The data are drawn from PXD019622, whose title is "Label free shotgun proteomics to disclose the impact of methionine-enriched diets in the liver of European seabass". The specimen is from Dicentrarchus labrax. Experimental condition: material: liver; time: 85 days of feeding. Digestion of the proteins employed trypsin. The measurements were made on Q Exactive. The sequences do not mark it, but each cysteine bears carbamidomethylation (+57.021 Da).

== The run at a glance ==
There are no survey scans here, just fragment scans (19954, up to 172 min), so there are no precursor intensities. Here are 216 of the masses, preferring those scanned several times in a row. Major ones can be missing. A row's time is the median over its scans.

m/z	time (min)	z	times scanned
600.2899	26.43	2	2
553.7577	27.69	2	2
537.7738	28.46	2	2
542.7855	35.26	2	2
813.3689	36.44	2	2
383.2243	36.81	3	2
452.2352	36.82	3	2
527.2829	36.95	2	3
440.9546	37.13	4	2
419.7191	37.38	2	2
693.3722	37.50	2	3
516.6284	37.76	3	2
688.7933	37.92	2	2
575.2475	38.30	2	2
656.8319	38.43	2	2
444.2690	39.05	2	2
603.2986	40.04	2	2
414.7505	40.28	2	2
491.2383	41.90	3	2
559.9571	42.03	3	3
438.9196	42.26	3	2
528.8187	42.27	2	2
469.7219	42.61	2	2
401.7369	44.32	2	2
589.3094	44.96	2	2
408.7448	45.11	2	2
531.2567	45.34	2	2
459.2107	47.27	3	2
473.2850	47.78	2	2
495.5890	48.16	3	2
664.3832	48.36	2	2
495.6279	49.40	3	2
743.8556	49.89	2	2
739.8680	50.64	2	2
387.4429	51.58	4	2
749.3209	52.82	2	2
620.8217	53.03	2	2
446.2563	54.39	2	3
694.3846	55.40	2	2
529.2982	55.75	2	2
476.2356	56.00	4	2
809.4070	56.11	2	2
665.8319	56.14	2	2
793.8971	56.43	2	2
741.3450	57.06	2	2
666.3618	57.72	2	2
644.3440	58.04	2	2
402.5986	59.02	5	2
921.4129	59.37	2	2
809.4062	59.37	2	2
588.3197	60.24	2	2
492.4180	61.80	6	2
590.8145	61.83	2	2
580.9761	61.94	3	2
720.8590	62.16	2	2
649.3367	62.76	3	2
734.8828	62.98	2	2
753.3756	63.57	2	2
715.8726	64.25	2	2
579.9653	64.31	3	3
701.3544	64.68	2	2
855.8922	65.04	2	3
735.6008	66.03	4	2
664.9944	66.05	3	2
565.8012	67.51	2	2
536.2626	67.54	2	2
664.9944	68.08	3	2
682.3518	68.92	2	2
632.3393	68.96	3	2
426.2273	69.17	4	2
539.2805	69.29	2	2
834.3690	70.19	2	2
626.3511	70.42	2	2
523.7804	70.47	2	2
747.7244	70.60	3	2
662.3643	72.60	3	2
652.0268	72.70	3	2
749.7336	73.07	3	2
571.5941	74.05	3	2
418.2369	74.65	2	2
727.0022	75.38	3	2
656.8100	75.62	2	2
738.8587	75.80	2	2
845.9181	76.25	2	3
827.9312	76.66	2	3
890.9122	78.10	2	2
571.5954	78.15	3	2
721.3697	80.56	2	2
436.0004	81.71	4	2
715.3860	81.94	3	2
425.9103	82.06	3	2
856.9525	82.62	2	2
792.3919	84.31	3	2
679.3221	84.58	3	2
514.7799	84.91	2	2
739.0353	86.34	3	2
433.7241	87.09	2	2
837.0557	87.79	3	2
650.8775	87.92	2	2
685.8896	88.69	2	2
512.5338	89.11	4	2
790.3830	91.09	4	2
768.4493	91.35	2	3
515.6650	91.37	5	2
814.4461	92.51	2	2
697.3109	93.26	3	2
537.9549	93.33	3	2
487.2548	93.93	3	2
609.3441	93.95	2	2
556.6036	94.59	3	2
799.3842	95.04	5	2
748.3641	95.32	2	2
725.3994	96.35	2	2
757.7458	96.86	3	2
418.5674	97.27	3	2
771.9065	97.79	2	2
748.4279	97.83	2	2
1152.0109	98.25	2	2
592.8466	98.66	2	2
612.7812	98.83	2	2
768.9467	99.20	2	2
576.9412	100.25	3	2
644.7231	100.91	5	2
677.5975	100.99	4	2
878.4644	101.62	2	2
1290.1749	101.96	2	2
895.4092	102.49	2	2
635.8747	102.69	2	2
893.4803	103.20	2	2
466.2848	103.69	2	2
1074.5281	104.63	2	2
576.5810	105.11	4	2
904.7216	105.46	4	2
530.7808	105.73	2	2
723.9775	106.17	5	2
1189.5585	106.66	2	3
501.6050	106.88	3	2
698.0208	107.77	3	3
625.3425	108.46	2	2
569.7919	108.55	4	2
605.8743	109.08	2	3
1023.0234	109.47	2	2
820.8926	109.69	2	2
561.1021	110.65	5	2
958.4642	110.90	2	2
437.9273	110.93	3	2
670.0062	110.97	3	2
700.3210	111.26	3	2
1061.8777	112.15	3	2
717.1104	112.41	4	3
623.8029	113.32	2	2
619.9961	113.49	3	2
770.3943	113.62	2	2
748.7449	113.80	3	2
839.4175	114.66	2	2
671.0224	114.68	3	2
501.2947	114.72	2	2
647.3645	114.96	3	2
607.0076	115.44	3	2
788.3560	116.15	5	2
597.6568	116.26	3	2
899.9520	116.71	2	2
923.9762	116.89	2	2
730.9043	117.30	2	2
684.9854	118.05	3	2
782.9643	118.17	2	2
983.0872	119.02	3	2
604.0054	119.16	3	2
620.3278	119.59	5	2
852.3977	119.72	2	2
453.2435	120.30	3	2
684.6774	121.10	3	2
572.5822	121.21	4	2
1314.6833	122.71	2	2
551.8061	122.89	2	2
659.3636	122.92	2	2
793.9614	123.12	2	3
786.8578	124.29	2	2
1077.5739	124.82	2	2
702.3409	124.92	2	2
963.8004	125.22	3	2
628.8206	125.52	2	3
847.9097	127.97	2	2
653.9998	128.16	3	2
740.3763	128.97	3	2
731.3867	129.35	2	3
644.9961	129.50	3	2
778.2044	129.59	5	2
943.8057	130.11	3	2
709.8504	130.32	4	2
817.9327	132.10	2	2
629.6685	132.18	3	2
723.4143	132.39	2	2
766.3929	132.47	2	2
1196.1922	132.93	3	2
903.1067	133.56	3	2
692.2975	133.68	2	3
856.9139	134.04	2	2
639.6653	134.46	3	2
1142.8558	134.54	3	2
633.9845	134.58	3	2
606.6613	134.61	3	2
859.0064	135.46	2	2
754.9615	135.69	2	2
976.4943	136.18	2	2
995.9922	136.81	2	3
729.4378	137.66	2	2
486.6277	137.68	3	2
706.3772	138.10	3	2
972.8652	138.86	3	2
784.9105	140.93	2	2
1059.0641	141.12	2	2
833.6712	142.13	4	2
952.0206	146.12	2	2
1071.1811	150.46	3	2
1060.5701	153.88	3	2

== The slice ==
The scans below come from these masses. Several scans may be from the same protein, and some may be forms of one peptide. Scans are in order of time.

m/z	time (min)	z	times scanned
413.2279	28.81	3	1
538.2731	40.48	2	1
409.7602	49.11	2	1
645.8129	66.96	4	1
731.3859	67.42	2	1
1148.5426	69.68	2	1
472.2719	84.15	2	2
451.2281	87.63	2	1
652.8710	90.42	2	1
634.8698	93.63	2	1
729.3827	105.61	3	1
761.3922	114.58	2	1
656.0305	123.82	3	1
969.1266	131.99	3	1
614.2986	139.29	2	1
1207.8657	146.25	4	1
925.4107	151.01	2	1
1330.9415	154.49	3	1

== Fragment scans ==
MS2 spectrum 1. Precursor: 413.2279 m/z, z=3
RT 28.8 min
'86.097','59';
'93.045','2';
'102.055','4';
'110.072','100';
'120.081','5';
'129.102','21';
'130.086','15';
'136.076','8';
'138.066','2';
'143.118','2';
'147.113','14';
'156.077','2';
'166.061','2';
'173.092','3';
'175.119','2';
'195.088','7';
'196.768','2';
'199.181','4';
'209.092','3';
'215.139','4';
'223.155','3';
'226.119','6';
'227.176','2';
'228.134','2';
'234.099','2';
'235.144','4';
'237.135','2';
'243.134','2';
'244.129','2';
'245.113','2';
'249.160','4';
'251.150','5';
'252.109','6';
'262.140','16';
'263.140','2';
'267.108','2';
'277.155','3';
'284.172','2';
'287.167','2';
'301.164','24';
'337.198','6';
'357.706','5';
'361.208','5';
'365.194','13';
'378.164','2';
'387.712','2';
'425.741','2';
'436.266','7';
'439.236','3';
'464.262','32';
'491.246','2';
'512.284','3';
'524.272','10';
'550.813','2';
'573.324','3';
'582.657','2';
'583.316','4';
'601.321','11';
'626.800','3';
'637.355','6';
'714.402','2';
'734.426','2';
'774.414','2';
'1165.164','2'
Likeliest peptide: HGGIVHIYVDK
Match probability: 0.99
Runners-up: none in contention
Fragment annotation:
ion	m/z
immonium L/I	86.10
immonium H	110.07
y1-H2O+	129.10
y1-NH3+	130.09
immonium Y	136.08
y1+	147.11
b2+	195.09
internal HI-CO	223.16
internal GGI	228.13
b3-H2O+	234.10
internal YV-CO	235.14
internal VH	237.14
y2-H2O+	244.13
y2-NH3+	245.11
internal IY-CO	249.16
internal HI	251.15
b3+	252.11
y2+	262.14
internal YV	263.14
internal IY	277.16
b6++	301.16
a4+	337.20
b7++	357.71
y3+	361.21
b4+	365.19
internal YVD	378.16
y6++	387.71
a5+	436.27
b8++	439.24
b5+	464.26
y4+	524.27
y10++	550.81
a6+	573.32
b6-H2O+	583.32
b6+	601.32
y5+	637.36
b7+	714.40
y6+	774.41

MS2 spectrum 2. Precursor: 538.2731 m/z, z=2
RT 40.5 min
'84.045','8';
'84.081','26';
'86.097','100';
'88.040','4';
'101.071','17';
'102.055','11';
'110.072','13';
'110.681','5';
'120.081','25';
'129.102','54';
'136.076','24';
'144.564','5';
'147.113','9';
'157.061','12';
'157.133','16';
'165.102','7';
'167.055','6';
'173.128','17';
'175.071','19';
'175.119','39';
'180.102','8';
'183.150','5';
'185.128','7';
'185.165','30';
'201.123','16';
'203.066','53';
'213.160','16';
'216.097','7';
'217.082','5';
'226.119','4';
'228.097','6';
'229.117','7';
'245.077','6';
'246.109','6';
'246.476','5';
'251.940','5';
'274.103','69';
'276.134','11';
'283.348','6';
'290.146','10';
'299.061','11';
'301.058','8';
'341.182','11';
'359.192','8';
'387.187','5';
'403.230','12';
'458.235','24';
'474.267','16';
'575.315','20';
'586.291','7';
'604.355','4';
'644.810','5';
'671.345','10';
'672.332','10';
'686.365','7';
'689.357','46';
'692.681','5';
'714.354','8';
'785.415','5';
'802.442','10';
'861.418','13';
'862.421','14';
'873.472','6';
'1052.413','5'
Likeliest peptide: SDALNTAIDR
Match probability: 0.99
Runners-up: none in contention
Fragment annotation:
ion	m/z
immonium L/I	86.10
immonium D	88.04
internal AL-CO	157.13
a2+	175.07
y1+	175.12
internal AL	185.13
internal ID-CO	201.12
b2+	203.07
internal NT	216.10
internal ID	229.12
a3+	246.11
b3+	274.10
y2+	290.15
a4+	359.19
b4+	387.19
y3+	403.23
y4+	474.27
y5+	575.32
y6-H2O+	671.35
y6-NH3+	672.33
y6+	689.36
y7-NH3+	785.42
y7+	802.44
y8+	873.47
Apparently also in the isolation window: VIFQQPGER (2+, m/z 537.29): b2+ 213.16, y4+ 458.24, y5+ 586.29, y6+ 714.35, y7+ 861.42

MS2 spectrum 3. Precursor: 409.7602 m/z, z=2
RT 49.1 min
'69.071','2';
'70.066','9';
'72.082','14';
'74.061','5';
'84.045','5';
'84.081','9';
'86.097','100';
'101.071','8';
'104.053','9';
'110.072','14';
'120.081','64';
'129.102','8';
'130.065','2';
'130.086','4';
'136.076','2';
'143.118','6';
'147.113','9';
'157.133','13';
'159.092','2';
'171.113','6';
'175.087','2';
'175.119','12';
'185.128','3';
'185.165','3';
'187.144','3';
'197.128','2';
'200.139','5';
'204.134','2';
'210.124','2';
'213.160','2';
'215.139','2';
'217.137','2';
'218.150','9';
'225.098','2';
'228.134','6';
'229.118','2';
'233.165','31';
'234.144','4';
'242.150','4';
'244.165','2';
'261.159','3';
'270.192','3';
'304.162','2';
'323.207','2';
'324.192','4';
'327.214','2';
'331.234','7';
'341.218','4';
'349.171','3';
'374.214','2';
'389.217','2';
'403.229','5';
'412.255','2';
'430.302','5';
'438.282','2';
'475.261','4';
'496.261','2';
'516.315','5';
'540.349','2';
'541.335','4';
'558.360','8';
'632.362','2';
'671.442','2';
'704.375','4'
Likeliest peptide: FIQVIAK
Match probability: 0.99
Runners-up: none in contention
Fragment annotation:
ion	m/z
immonium V	72.08
immonium Q-NH3	84.05
immonium K-NH3	84.08
immonium L/I	86.10
immonium Q	101.07
immonium F	120.08
y1-H2O+	129.10
y1-NH3+	130.09
y1+	147.11
internal IA-CO	157.13
internal IA	185.13
internal VI-CO	185.17
y2-H2O+	200.14
internal VI	213.16
y2+	218.15
internal QV	228.13
a2+	233.17
internal IQ	242.15
b2+	261.16
y3+	331.23
internal IQV	341.22
b3+	389.22
internal QVIA	412.26
y4+	430.30
y5-NH3+	541.34
y5+	558.36
y6+	671.44

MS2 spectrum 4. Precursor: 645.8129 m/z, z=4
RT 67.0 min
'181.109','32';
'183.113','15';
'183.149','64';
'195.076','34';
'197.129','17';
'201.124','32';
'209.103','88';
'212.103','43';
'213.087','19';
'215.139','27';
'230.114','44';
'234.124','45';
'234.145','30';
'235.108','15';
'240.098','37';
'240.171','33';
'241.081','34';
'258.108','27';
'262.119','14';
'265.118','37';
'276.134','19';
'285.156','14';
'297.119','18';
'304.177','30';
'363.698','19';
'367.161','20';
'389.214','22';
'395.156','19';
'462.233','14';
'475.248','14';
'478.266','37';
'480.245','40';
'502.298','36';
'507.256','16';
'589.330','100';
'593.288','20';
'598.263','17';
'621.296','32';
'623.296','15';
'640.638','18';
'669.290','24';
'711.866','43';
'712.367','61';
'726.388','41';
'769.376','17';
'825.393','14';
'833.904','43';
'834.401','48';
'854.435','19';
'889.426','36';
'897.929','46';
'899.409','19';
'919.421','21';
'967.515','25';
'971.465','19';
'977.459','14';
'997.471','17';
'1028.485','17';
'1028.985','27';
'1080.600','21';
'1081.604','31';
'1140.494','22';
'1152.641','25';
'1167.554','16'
Likeliest peptide: QEGPINFQEDVRPSPCHSLVDR
Match probability: 0.99
Runners-up: none in contention
Fragment annotation:
ion	m/z
a2+	230.11
b2-H2O+	240.10
b2-NH3+	241.08
b2+	258.11
b3-H2O+	297.12
y6++	363.70
y3+	389.21
b4-NH3+	395.16
y4+	502.30
b5-H2O+	507.26
y5+	589.33
b6-H2O+	621.30
y12++	711.87
y12++ isotope	712.37
y6+	726.39
y13++	769.38
y14-NH3++	825.39
y14++	833.90
y14++ isotope	834.40
y15++	897.93
y16++	971.47
y17++	1028.49
y17++ isotope	1028.99
b10-H2O+	1140.49
y10+	1167.55

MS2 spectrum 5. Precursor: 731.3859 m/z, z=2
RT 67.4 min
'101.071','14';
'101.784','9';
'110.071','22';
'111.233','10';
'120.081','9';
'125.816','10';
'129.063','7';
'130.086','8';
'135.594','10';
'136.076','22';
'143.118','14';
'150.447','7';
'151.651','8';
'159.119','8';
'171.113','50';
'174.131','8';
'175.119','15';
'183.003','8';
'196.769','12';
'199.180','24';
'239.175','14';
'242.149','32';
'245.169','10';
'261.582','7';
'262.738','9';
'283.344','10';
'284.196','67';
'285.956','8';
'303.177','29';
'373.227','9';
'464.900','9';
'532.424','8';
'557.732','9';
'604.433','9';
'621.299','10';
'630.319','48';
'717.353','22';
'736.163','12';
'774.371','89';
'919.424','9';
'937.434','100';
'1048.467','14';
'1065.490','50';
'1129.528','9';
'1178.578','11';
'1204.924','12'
Likeliest peptide: VALLQYGSPTEQR
Match probability: 0.99
Runners-up: none in contention
Fragment annotation:
ion	m/z
immonium Q	101.07
immonium Y	136.08
a2+	143.12
b2+	171.11
y1+	175.12
internal LQ	242.15
b3+	284.20
y2+	303.18
y5+	630.32
y6+	717.35
y7+	774.37
y8-H2O+	919.42
y8+	937.43
y9-NH3+	1048.47
y9+	1065.49
y10+	1178.58

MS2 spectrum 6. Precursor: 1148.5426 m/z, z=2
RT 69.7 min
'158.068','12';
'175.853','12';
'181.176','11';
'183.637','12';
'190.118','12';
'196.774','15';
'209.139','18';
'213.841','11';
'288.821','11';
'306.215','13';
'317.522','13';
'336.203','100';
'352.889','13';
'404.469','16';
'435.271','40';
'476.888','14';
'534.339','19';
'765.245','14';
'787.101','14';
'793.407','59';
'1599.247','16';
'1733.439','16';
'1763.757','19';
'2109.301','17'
Likeliest peptide: VVHVVTSEMDNYEPGVYTEK
Match probability: 0.60
Runners-up: none in contention
Fragment annotation:
ion	m/z
b3+	336.20
b4+	435.27
b5+	534.34
y7+	793.41

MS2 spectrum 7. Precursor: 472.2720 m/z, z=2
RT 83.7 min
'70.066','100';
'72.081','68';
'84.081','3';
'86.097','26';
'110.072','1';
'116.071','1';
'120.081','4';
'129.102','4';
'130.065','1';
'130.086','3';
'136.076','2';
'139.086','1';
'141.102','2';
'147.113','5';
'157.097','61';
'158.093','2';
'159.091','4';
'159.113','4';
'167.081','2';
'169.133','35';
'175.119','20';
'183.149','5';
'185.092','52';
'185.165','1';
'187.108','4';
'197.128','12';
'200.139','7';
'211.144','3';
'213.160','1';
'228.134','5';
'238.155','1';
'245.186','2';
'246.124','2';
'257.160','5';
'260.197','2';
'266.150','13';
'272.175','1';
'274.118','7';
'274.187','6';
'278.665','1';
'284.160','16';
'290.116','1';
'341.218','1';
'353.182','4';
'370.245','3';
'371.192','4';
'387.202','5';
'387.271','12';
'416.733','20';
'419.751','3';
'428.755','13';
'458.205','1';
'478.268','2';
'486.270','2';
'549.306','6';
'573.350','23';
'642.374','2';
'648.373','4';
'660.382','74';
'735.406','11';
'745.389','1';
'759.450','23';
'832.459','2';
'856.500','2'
Likeliest peptide: SPVSWLVR
Match probability: 0.99
Runners-up: none in contention
Fragment annotation:
ion	m/z
immonium P	70.07
immonium V	72.08
immonium L/I	86.10
a2+	157.10
y1-NH3+	158.09
immonium W	159.09
internal VS-CO	159.11
b2-H2O+	167.08
internal PV-CO	169.13
y1+	175.12
b2+	185.09
internal LV-CO	185.17
internal VS	187.11
internal PV	197.13
internal LV	213.16
internal SW-CO	246.12
y2-NH3+	257.16
b3-H2O+	266.15
internal SW	274.12
y2+	274.19
y4-NH3++	278.67
b3+	284.16
b4-H2O+	353.18
y3-NH3+	370.25
b4+	371.19
internal SWL	387.20
y3+	387.27
y7-H2O++	419.75
y7++	428.76
internal VSWL	486.27
y4+	573.35
y5-H2O+	642.37
y5+	660.38
y6+	759.45
y7+	856.50

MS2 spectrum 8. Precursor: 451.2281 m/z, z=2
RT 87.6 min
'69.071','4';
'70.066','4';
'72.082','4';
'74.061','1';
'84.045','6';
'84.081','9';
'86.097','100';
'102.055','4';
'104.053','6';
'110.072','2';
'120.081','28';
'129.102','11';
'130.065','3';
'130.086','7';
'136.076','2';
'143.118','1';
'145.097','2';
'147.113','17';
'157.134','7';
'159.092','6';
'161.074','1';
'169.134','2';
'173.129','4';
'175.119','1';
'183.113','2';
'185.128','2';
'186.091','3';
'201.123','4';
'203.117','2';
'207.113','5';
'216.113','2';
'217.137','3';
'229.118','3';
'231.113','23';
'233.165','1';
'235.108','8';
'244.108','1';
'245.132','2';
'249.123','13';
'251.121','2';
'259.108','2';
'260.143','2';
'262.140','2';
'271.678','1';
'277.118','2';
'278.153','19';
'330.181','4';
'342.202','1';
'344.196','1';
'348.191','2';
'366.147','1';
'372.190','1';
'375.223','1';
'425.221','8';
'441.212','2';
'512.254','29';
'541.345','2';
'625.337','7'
Likeliest peptide: EFISFMK
Match probability: 0.99
Runners-up: none in contention
Fragment annotation:
ion	m/z
immonium E-H2O	84.05
immonium K-NH3	84.08
immonium L/I	86.10
a1+	102.06
immonium M	104.05
immonium F	120.08
y1-H2O+	129.10
y1-NH3+	130.09
y1+	147.11
internal IS-CO	173.13
internal IS-H2O	183.11
internal IS	201.12
internal SF-CO	207.11
internal SF	235.11
a2+	249.12
b2-H2O+	259.11
y2-H2O+	260.14
b2+	277.12
y2+	278.15
internal FIS-H2O	330.18
internal FIS	348.19
internal SFM	366.15
b3-H2O+	372.19
y3+	425.22
y4+	512.25
y5+	625.34

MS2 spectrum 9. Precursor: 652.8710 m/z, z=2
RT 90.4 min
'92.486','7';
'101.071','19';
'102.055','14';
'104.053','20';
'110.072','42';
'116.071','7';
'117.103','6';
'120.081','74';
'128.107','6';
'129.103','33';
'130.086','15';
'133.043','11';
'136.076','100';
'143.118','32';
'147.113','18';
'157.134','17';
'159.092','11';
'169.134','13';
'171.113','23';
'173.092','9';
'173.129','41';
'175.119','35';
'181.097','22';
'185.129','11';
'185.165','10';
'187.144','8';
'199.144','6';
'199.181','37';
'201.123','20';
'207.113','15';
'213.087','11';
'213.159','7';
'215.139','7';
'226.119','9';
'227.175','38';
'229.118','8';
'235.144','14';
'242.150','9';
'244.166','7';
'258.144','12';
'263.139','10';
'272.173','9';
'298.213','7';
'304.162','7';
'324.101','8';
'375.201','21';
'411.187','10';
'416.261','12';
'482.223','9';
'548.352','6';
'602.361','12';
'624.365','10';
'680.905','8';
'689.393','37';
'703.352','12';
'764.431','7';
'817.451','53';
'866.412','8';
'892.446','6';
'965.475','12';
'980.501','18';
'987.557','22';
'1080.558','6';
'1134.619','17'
Likeliest peptide: AVFGIQSSVAGLR
Match probability: 0.99
Runners-up: none in contention
Fragment annotation:
ion	m/z
immonium Q	101.07
immonium F	120.08
a2+	143.12
b2+	171.11
y1+	175.12
internal AGL	242.15
internal SVA	258.14
internal VFG	304.16
b4+	375.20
y4+	416.26
y6+	602.36
y7+	689.39
y8+	817.45
y10+	987.56
y11+	1134.62

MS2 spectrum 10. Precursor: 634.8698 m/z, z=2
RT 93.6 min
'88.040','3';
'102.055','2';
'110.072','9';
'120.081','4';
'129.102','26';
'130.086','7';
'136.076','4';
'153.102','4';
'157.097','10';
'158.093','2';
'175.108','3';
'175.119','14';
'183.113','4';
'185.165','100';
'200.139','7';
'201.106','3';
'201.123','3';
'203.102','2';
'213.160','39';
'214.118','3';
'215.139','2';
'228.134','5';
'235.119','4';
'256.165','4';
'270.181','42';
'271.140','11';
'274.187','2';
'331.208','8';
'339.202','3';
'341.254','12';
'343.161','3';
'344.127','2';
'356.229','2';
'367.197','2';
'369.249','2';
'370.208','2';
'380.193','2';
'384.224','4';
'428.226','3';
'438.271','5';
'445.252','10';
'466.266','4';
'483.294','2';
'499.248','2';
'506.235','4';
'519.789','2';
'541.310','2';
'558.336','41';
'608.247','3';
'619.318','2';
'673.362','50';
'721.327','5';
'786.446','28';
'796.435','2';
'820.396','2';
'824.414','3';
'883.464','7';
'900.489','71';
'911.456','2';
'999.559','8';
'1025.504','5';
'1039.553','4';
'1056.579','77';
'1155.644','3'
Likeliest peptide: GVLRGLDGGLGVR
Match probability: 0.45
Runners-up: LVSKAGDNPLVR (0.10)
The fragments do not clearly separate these candidates.
Fragment annotation, assuming the first:
ion	m/z
immonium D	88.04
a2+	129.10
b2+	157.10
y1-NH3+	158.09
y1+	175.12
internal GGL	228.13
b3+	270.18
y2+	274.19
y3+	331.21
internal GLDG	343.16
y6-NH3+	541.31
y6+	558.34
y7+	673.36
y8+	786.45
y10+	999.56

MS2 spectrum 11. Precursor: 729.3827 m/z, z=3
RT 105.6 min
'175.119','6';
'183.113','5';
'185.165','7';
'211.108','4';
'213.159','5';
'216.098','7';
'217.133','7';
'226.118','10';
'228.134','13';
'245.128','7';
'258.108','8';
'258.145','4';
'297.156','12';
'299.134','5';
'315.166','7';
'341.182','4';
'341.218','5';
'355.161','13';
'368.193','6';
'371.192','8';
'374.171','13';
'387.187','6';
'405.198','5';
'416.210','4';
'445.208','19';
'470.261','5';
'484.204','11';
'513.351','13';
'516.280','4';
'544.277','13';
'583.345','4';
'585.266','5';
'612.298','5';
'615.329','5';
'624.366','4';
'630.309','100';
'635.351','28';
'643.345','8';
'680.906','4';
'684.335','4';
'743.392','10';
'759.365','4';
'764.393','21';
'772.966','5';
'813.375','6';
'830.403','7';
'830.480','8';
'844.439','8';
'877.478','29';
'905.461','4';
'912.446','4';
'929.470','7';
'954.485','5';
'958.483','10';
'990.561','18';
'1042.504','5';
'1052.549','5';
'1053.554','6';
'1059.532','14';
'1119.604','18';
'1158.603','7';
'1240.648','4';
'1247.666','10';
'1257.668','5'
Likeliest peptide: INSAPFEAVVVTNTIPQEEK
Match probability: 0.99
Runners-up: none in contention
Fragment annotation:
ion	m/z
b2-NH3+	211.11
internal TN	216.10
internal PF-CO	217.13
internal PQ	226.12
b2+	228.13
internal PF	245.13
internal QE	258.11
y2-H2O+	258.15
b3-H2O+	297.16
b3+	315.17
internal PQE	355.16
b4-H2O+	368.19
internal PFE	374.17
y3-H2O+	387.19
y3+	405.20
internal APFE	445.21
internal PQEE	484.20
internal PFEAV	544.28
y5-H2O+	612.30
y5+	630.31
internal PFEAVV	643.35
y6+	743.39
b7+	759.37
b8-NH3+	813.38
b8+	830.40
y7+	844.44
b9-NH3+	912.45
b9+	929.47
y8+	958.48
y9-NH3+	1042.50
y9+	1059.53
y10+	1158.60
y11-NH3+	1240.65
y11+	1257.67

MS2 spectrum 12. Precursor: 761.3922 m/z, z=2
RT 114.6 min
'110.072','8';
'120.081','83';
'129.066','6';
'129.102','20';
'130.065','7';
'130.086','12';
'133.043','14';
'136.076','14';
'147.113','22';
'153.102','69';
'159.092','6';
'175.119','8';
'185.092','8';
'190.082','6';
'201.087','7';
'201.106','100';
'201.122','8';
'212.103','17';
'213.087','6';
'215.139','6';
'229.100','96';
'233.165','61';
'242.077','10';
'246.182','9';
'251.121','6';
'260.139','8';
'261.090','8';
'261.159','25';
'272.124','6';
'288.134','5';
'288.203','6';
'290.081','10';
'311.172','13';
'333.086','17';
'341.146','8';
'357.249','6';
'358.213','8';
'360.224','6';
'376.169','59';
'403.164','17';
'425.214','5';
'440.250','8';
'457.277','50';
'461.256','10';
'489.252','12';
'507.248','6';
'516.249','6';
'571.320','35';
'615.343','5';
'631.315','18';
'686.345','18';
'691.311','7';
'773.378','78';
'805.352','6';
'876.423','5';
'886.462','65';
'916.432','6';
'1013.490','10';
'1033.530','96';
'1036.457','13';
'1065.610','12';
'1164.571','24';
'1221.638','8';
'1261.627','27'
Likeliest peptide: FLPMFLSDNPNVK
Match probability: 0.99
Runners-up: none in contention
Fragment annotation:
ion	m/z
immonium F	120.08
y1-H2O+	129.10
y1-NH3+	130.09
y1+	147.11
internal PM-CO	201.11
internal LS	201.12
internal NP	212.10
internal PM	229.10
a2+	233.17
y2+	246.18
b2+	261.16
internal PNV	311.17
b3+	358.21
y3+	360.22
internal PMF	376.17
internal NPNV	425.21
y4-NH3+	440.25
y4+	457.28
a4+	461.26
b4+	489.25
y5+	571.32
y11++	631.32
y6+	686.35
internal PMFLSD	691.31
y7+	773.38
y8+	886.46
y9+	1033.53
y10+	1164.57
y11+	1261.63

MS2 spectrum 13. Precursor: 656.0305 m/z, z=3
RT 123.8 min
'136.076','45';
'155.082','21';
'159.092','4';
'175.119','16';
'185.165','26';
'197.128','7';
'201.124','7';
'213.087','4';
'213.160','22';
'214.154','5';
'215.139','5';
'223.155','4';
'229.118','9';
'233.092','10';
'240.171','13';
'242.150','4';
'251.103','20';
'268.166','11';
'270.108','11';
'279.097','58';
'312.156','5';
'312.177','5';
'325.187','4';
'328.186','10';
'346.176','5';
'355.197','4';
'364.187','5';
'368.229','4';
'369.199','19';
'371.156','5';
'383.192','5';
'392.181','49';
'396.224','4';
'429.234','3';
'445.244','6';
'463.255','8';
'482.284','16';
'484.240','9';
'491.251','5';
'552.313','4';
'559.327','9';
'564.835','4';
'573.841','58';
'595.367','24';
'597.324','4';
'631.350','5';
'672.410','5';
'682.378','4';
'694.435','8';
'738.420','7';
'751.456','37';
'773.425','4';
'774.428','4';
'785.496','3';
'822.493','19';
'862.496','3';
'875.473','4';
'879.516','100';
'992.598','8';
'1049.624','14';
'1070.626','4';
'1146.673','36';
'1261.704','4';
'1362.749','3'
Likeliest peptide: YDLVLTDPGIGAGVLLGHR
Match probability: 0.99
Runners-up: none in contention
Fragment annotation:
ion	m/z
immonium Y	136.08
internal PG	155.08
y1+	175.12
internal LV-CO	185.17
internal LT-H2O	197.13
internal DL-CO	201.12
internal DP	213.09
internal LV	213.16
internal LT	215.14
internal DL	229.12
internal IGA	242.15
a2+	251.10
internal PGI	268.17
internal DPG	270.11
b2+	279.10
y2+	312.18
internal PGIG	325.19
internal DLV	328.19
a3+	364.19
y3+	369.20
internal TDPG	371.16
internal DPGI	383.19
b3+	392.18
internal PGIGA	396.22
internal VLTD	429.23
a4+	463.26
y4+	482.28
b4+	491.25
y12++	573.84
y5+	595.37
y13++	631.35
y6+	694.44
y15++	738.42
y7+	751.46
y8+	822.49
y9-NH3+	862.50
y9+	879.52
y10+	992.60
y11+	1049.62
y12+	1146.67
y13+	1261.70
y14+	1362.75

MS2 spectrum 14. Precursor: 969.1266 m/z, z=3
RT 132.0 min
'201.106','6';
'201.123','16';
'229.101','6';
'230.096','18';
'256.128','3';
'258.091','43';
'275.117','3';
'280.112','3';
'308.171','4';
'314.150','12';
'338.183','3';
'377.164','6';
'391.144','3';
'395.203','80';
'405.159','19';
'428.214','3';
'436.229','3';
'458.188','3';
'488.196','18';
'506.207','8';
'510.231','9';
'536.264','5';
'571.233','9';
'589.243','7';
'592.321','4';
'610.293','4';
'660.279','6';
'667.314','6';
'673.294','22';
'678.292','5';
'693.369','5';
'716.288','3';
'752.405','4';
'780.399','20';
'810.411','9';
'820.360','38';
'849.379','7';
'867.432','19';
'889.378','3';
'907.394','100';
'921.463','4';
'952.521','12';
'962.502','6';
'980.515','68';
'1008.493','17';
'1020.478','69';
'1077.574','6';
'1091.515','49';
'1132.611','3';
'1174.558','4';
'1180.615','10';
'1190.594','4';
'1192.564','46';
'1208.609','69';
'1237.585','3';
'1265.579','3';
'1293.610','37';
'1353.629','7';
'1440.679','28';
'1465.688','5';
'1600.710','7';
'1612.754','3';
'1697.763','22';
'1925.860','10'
Likeliest peptide: unknown

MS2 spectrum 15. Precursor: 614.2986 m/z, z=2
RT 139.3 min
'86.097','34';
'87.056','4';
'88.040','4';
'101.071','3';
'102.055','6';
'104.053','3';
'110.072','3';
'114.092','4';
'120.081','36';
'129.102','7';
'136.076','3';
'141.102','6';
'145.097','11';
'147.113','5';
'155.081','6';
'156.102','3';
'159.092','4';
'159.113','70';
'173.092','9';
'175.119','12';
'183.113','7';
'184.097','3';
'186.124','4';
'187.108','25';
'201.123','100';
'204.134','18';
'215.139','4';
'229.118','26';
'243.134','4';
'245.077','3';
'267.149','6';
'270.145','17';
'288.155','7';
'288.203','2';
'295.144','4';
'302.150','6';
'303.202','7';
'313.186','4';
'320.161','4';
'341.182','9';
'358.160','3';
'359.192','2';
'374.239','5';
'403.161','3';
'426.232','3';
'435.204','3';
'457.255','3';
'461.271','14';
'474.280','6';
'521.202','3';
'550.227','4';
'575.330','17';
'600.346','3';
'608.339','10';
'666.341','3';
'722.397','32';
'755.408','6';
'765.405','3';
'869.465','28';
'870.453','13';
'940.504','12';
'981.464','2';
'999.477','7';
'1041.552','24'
Likeliest peptide: DLEDFFSAVGK
Match probability: 0.99
Runners-up: none in contention
Fragment annotation:
ion	m/z
immonium L/I	86.10
a1+	88.04
immonium E	102.06
immonium F	120.08
y1-H2O+	129.10
y1+	147.11
y2-H2O+	186.12
y2-NH3+	187.11
a2+	201.12
y2+	204.13
internal LE-CO	215.14
b2+	229.12
internal LE	243.13
internal ED	245.08
internal FF-CO	267.15
internal FF	295.14
y3+	303.20
b3+	358.16
y4+	374.24
y5+	461.27
y6+	608.34
y7+	755.41
y9-H2O+	981.46
y9+	999.48

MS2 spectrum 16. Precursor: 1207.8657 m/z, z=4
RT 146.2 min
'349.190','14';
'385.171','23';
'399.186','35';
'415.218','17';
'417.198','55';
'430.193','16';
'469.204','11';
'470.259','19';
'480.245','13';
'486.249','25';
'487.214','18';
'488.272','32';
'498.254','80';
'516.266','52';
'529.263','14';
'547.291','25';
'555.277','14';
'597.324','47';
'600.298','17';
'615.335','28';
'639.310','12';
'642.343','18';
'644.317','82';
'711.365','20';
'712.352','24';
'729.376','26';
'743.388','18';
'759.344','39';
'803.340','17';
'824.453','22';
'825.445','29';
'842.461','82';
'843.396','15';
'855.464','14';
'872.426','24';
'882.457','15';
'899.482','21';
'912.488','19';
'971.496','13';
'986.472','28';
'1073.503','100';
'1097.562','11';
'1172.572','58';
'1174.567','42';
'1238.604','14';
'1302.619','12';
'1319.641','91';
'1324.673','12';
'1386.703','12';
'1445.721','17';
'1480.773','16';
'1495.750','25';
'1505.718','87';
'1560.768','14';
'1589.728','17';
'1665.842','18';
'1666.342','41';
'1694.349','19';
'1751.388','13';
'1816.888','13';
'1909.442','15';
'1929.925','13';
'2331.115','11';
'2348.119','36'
Likeliest peptide: no peptide assigned

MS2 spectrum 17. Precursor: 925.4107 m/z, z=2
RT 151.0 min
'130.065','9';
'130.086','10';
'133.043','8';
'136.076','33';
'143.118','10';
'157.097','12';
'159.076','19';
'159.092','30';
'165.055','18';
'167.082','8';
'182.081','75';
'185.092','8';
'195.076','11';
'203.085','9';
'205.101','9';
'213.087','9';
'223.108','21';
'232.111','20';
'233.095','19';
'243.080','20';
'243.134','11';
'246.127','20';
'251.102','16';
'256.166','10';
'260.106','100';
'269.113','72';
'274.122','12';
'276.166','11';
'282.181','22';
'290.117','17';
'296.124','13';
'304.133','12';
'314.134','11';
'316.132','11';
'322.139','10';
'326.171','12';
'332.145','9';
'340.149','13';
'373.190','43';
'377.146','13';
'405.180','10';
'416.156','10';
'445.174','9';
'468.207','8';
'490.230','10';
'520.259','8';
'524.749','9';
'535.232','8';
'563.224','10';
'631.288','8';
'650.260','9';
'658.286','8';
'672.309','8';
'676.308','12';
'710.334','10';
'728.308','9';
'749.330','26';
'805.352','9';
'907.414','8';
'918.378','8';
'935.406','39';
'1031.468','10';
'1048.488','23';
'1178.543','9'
Likeliest peptide: unknown

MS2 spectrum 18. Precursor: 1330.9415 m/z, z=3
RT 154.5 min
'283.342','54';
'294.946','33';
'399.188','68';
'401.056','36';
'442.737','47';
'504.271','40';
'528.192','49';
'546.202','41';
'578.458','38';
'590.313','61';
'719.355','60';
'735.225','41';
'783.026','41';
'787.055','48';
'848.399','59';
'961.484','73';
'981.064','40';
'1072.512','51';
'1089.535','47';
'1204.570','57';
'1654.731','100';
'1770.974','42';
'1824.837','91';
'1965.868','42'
Likeliest peptide: DDDSLLTYLCSDPSVDVSAIGIGDMFDQIEENESLK
Match probability: 0.90
Runners-up: none in contention
Fragment annotation:
ion	m/z
internal DPSV	399.19
b5-H2O+	528.19
b5+	546.20
y5+	590.31
y6+	719.36
y7+	848.40
y8+	961.48
y9-NH3+	1072.51
y9+	1089.54
y10+	1204.57
y14+	1654.73
y16+	1824.84

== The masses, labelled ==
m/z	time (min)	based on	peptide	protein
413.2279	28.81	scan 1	HGGIVHIYVDK	RNA binding motif protein 39b (A0A8C4HCT9)
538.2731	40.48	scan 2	SDALNTAIDR	Catenin alpha-1 (A0A8C4HTJ5)
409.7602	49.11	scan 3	FIQVIAK	aspg
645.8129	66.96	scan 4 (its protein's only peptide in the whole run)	QEGPINFQEDVRPSPCHSLVDR	Large ribosomal subunit protein mL38 (A0A8C4DXI2) (rests on one peptide)
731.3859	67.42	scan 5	VALLQYGSPTEQR	Collagen alpha-2(VI) chain (A0A8C4IHD7)
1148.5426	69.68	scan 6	VVHVVTSEMDNYEPGVYTEK (uncertain)	Catenin alpha-1 (A0A8C4HTJ5), if the peptide is right
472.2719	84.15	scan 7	SPVSWLVR	NAAA
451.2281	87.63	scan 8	EFISFMK	npc1
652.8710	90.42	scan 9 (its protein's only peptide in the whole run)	AVFGIQSSVAGLR	cln8 (rests on one peptide)
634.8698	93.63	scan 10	GVLRGLDGGLGVR (only a guess)	-
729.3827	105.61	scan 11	INSAPFEAVVVTNTIPQEEK	Ribose-phosphate pyrophosphokinase 2 (A0A8C4F0T9)
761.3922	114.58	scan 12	FLPMFLSDNPNVK	npc1
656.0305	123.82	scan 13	YDLVLTDPGIGAGVLLGHR	a variant or close relative of UDP-glucuronosyltransferase (A0A8P4K1H8)
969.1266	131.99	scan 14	not assigned	-
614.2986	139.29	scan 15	DLEDFFSAVGK	RNA binding motif protein 39b (A0A8C4HCT9)
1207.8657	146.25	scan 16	not assigned	-
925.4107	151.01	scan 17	not assigned	-
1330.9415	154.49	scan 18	DDDSLLTYLCSDPSVDVSAIGIGDMFDQIEENESLK	Collagen alpha-2(VI) chain (A0A8C4IHD7)

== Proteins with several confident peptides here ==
- Scans 1 and 15: 2 peptides of RNA binding motif protein 39b (LOC127377285, A0A8C4HCT9). These scans cover residues 118-128 and 428-438 of its 501 residues.
- Scans 5 and 18: 2 peptides of Collagen alpha-2(VI) chain (A0A8C4IHD7). These scans cover residues 747-782 and 886-898 of its 1029 residues.
- Scans 8 and 12: 2 peptides of Niemann-Pick disease, type C1 (npc1, A0A8C4F5D4). These scans cover residues 588-594 and 998-1010 of its 1272 residues.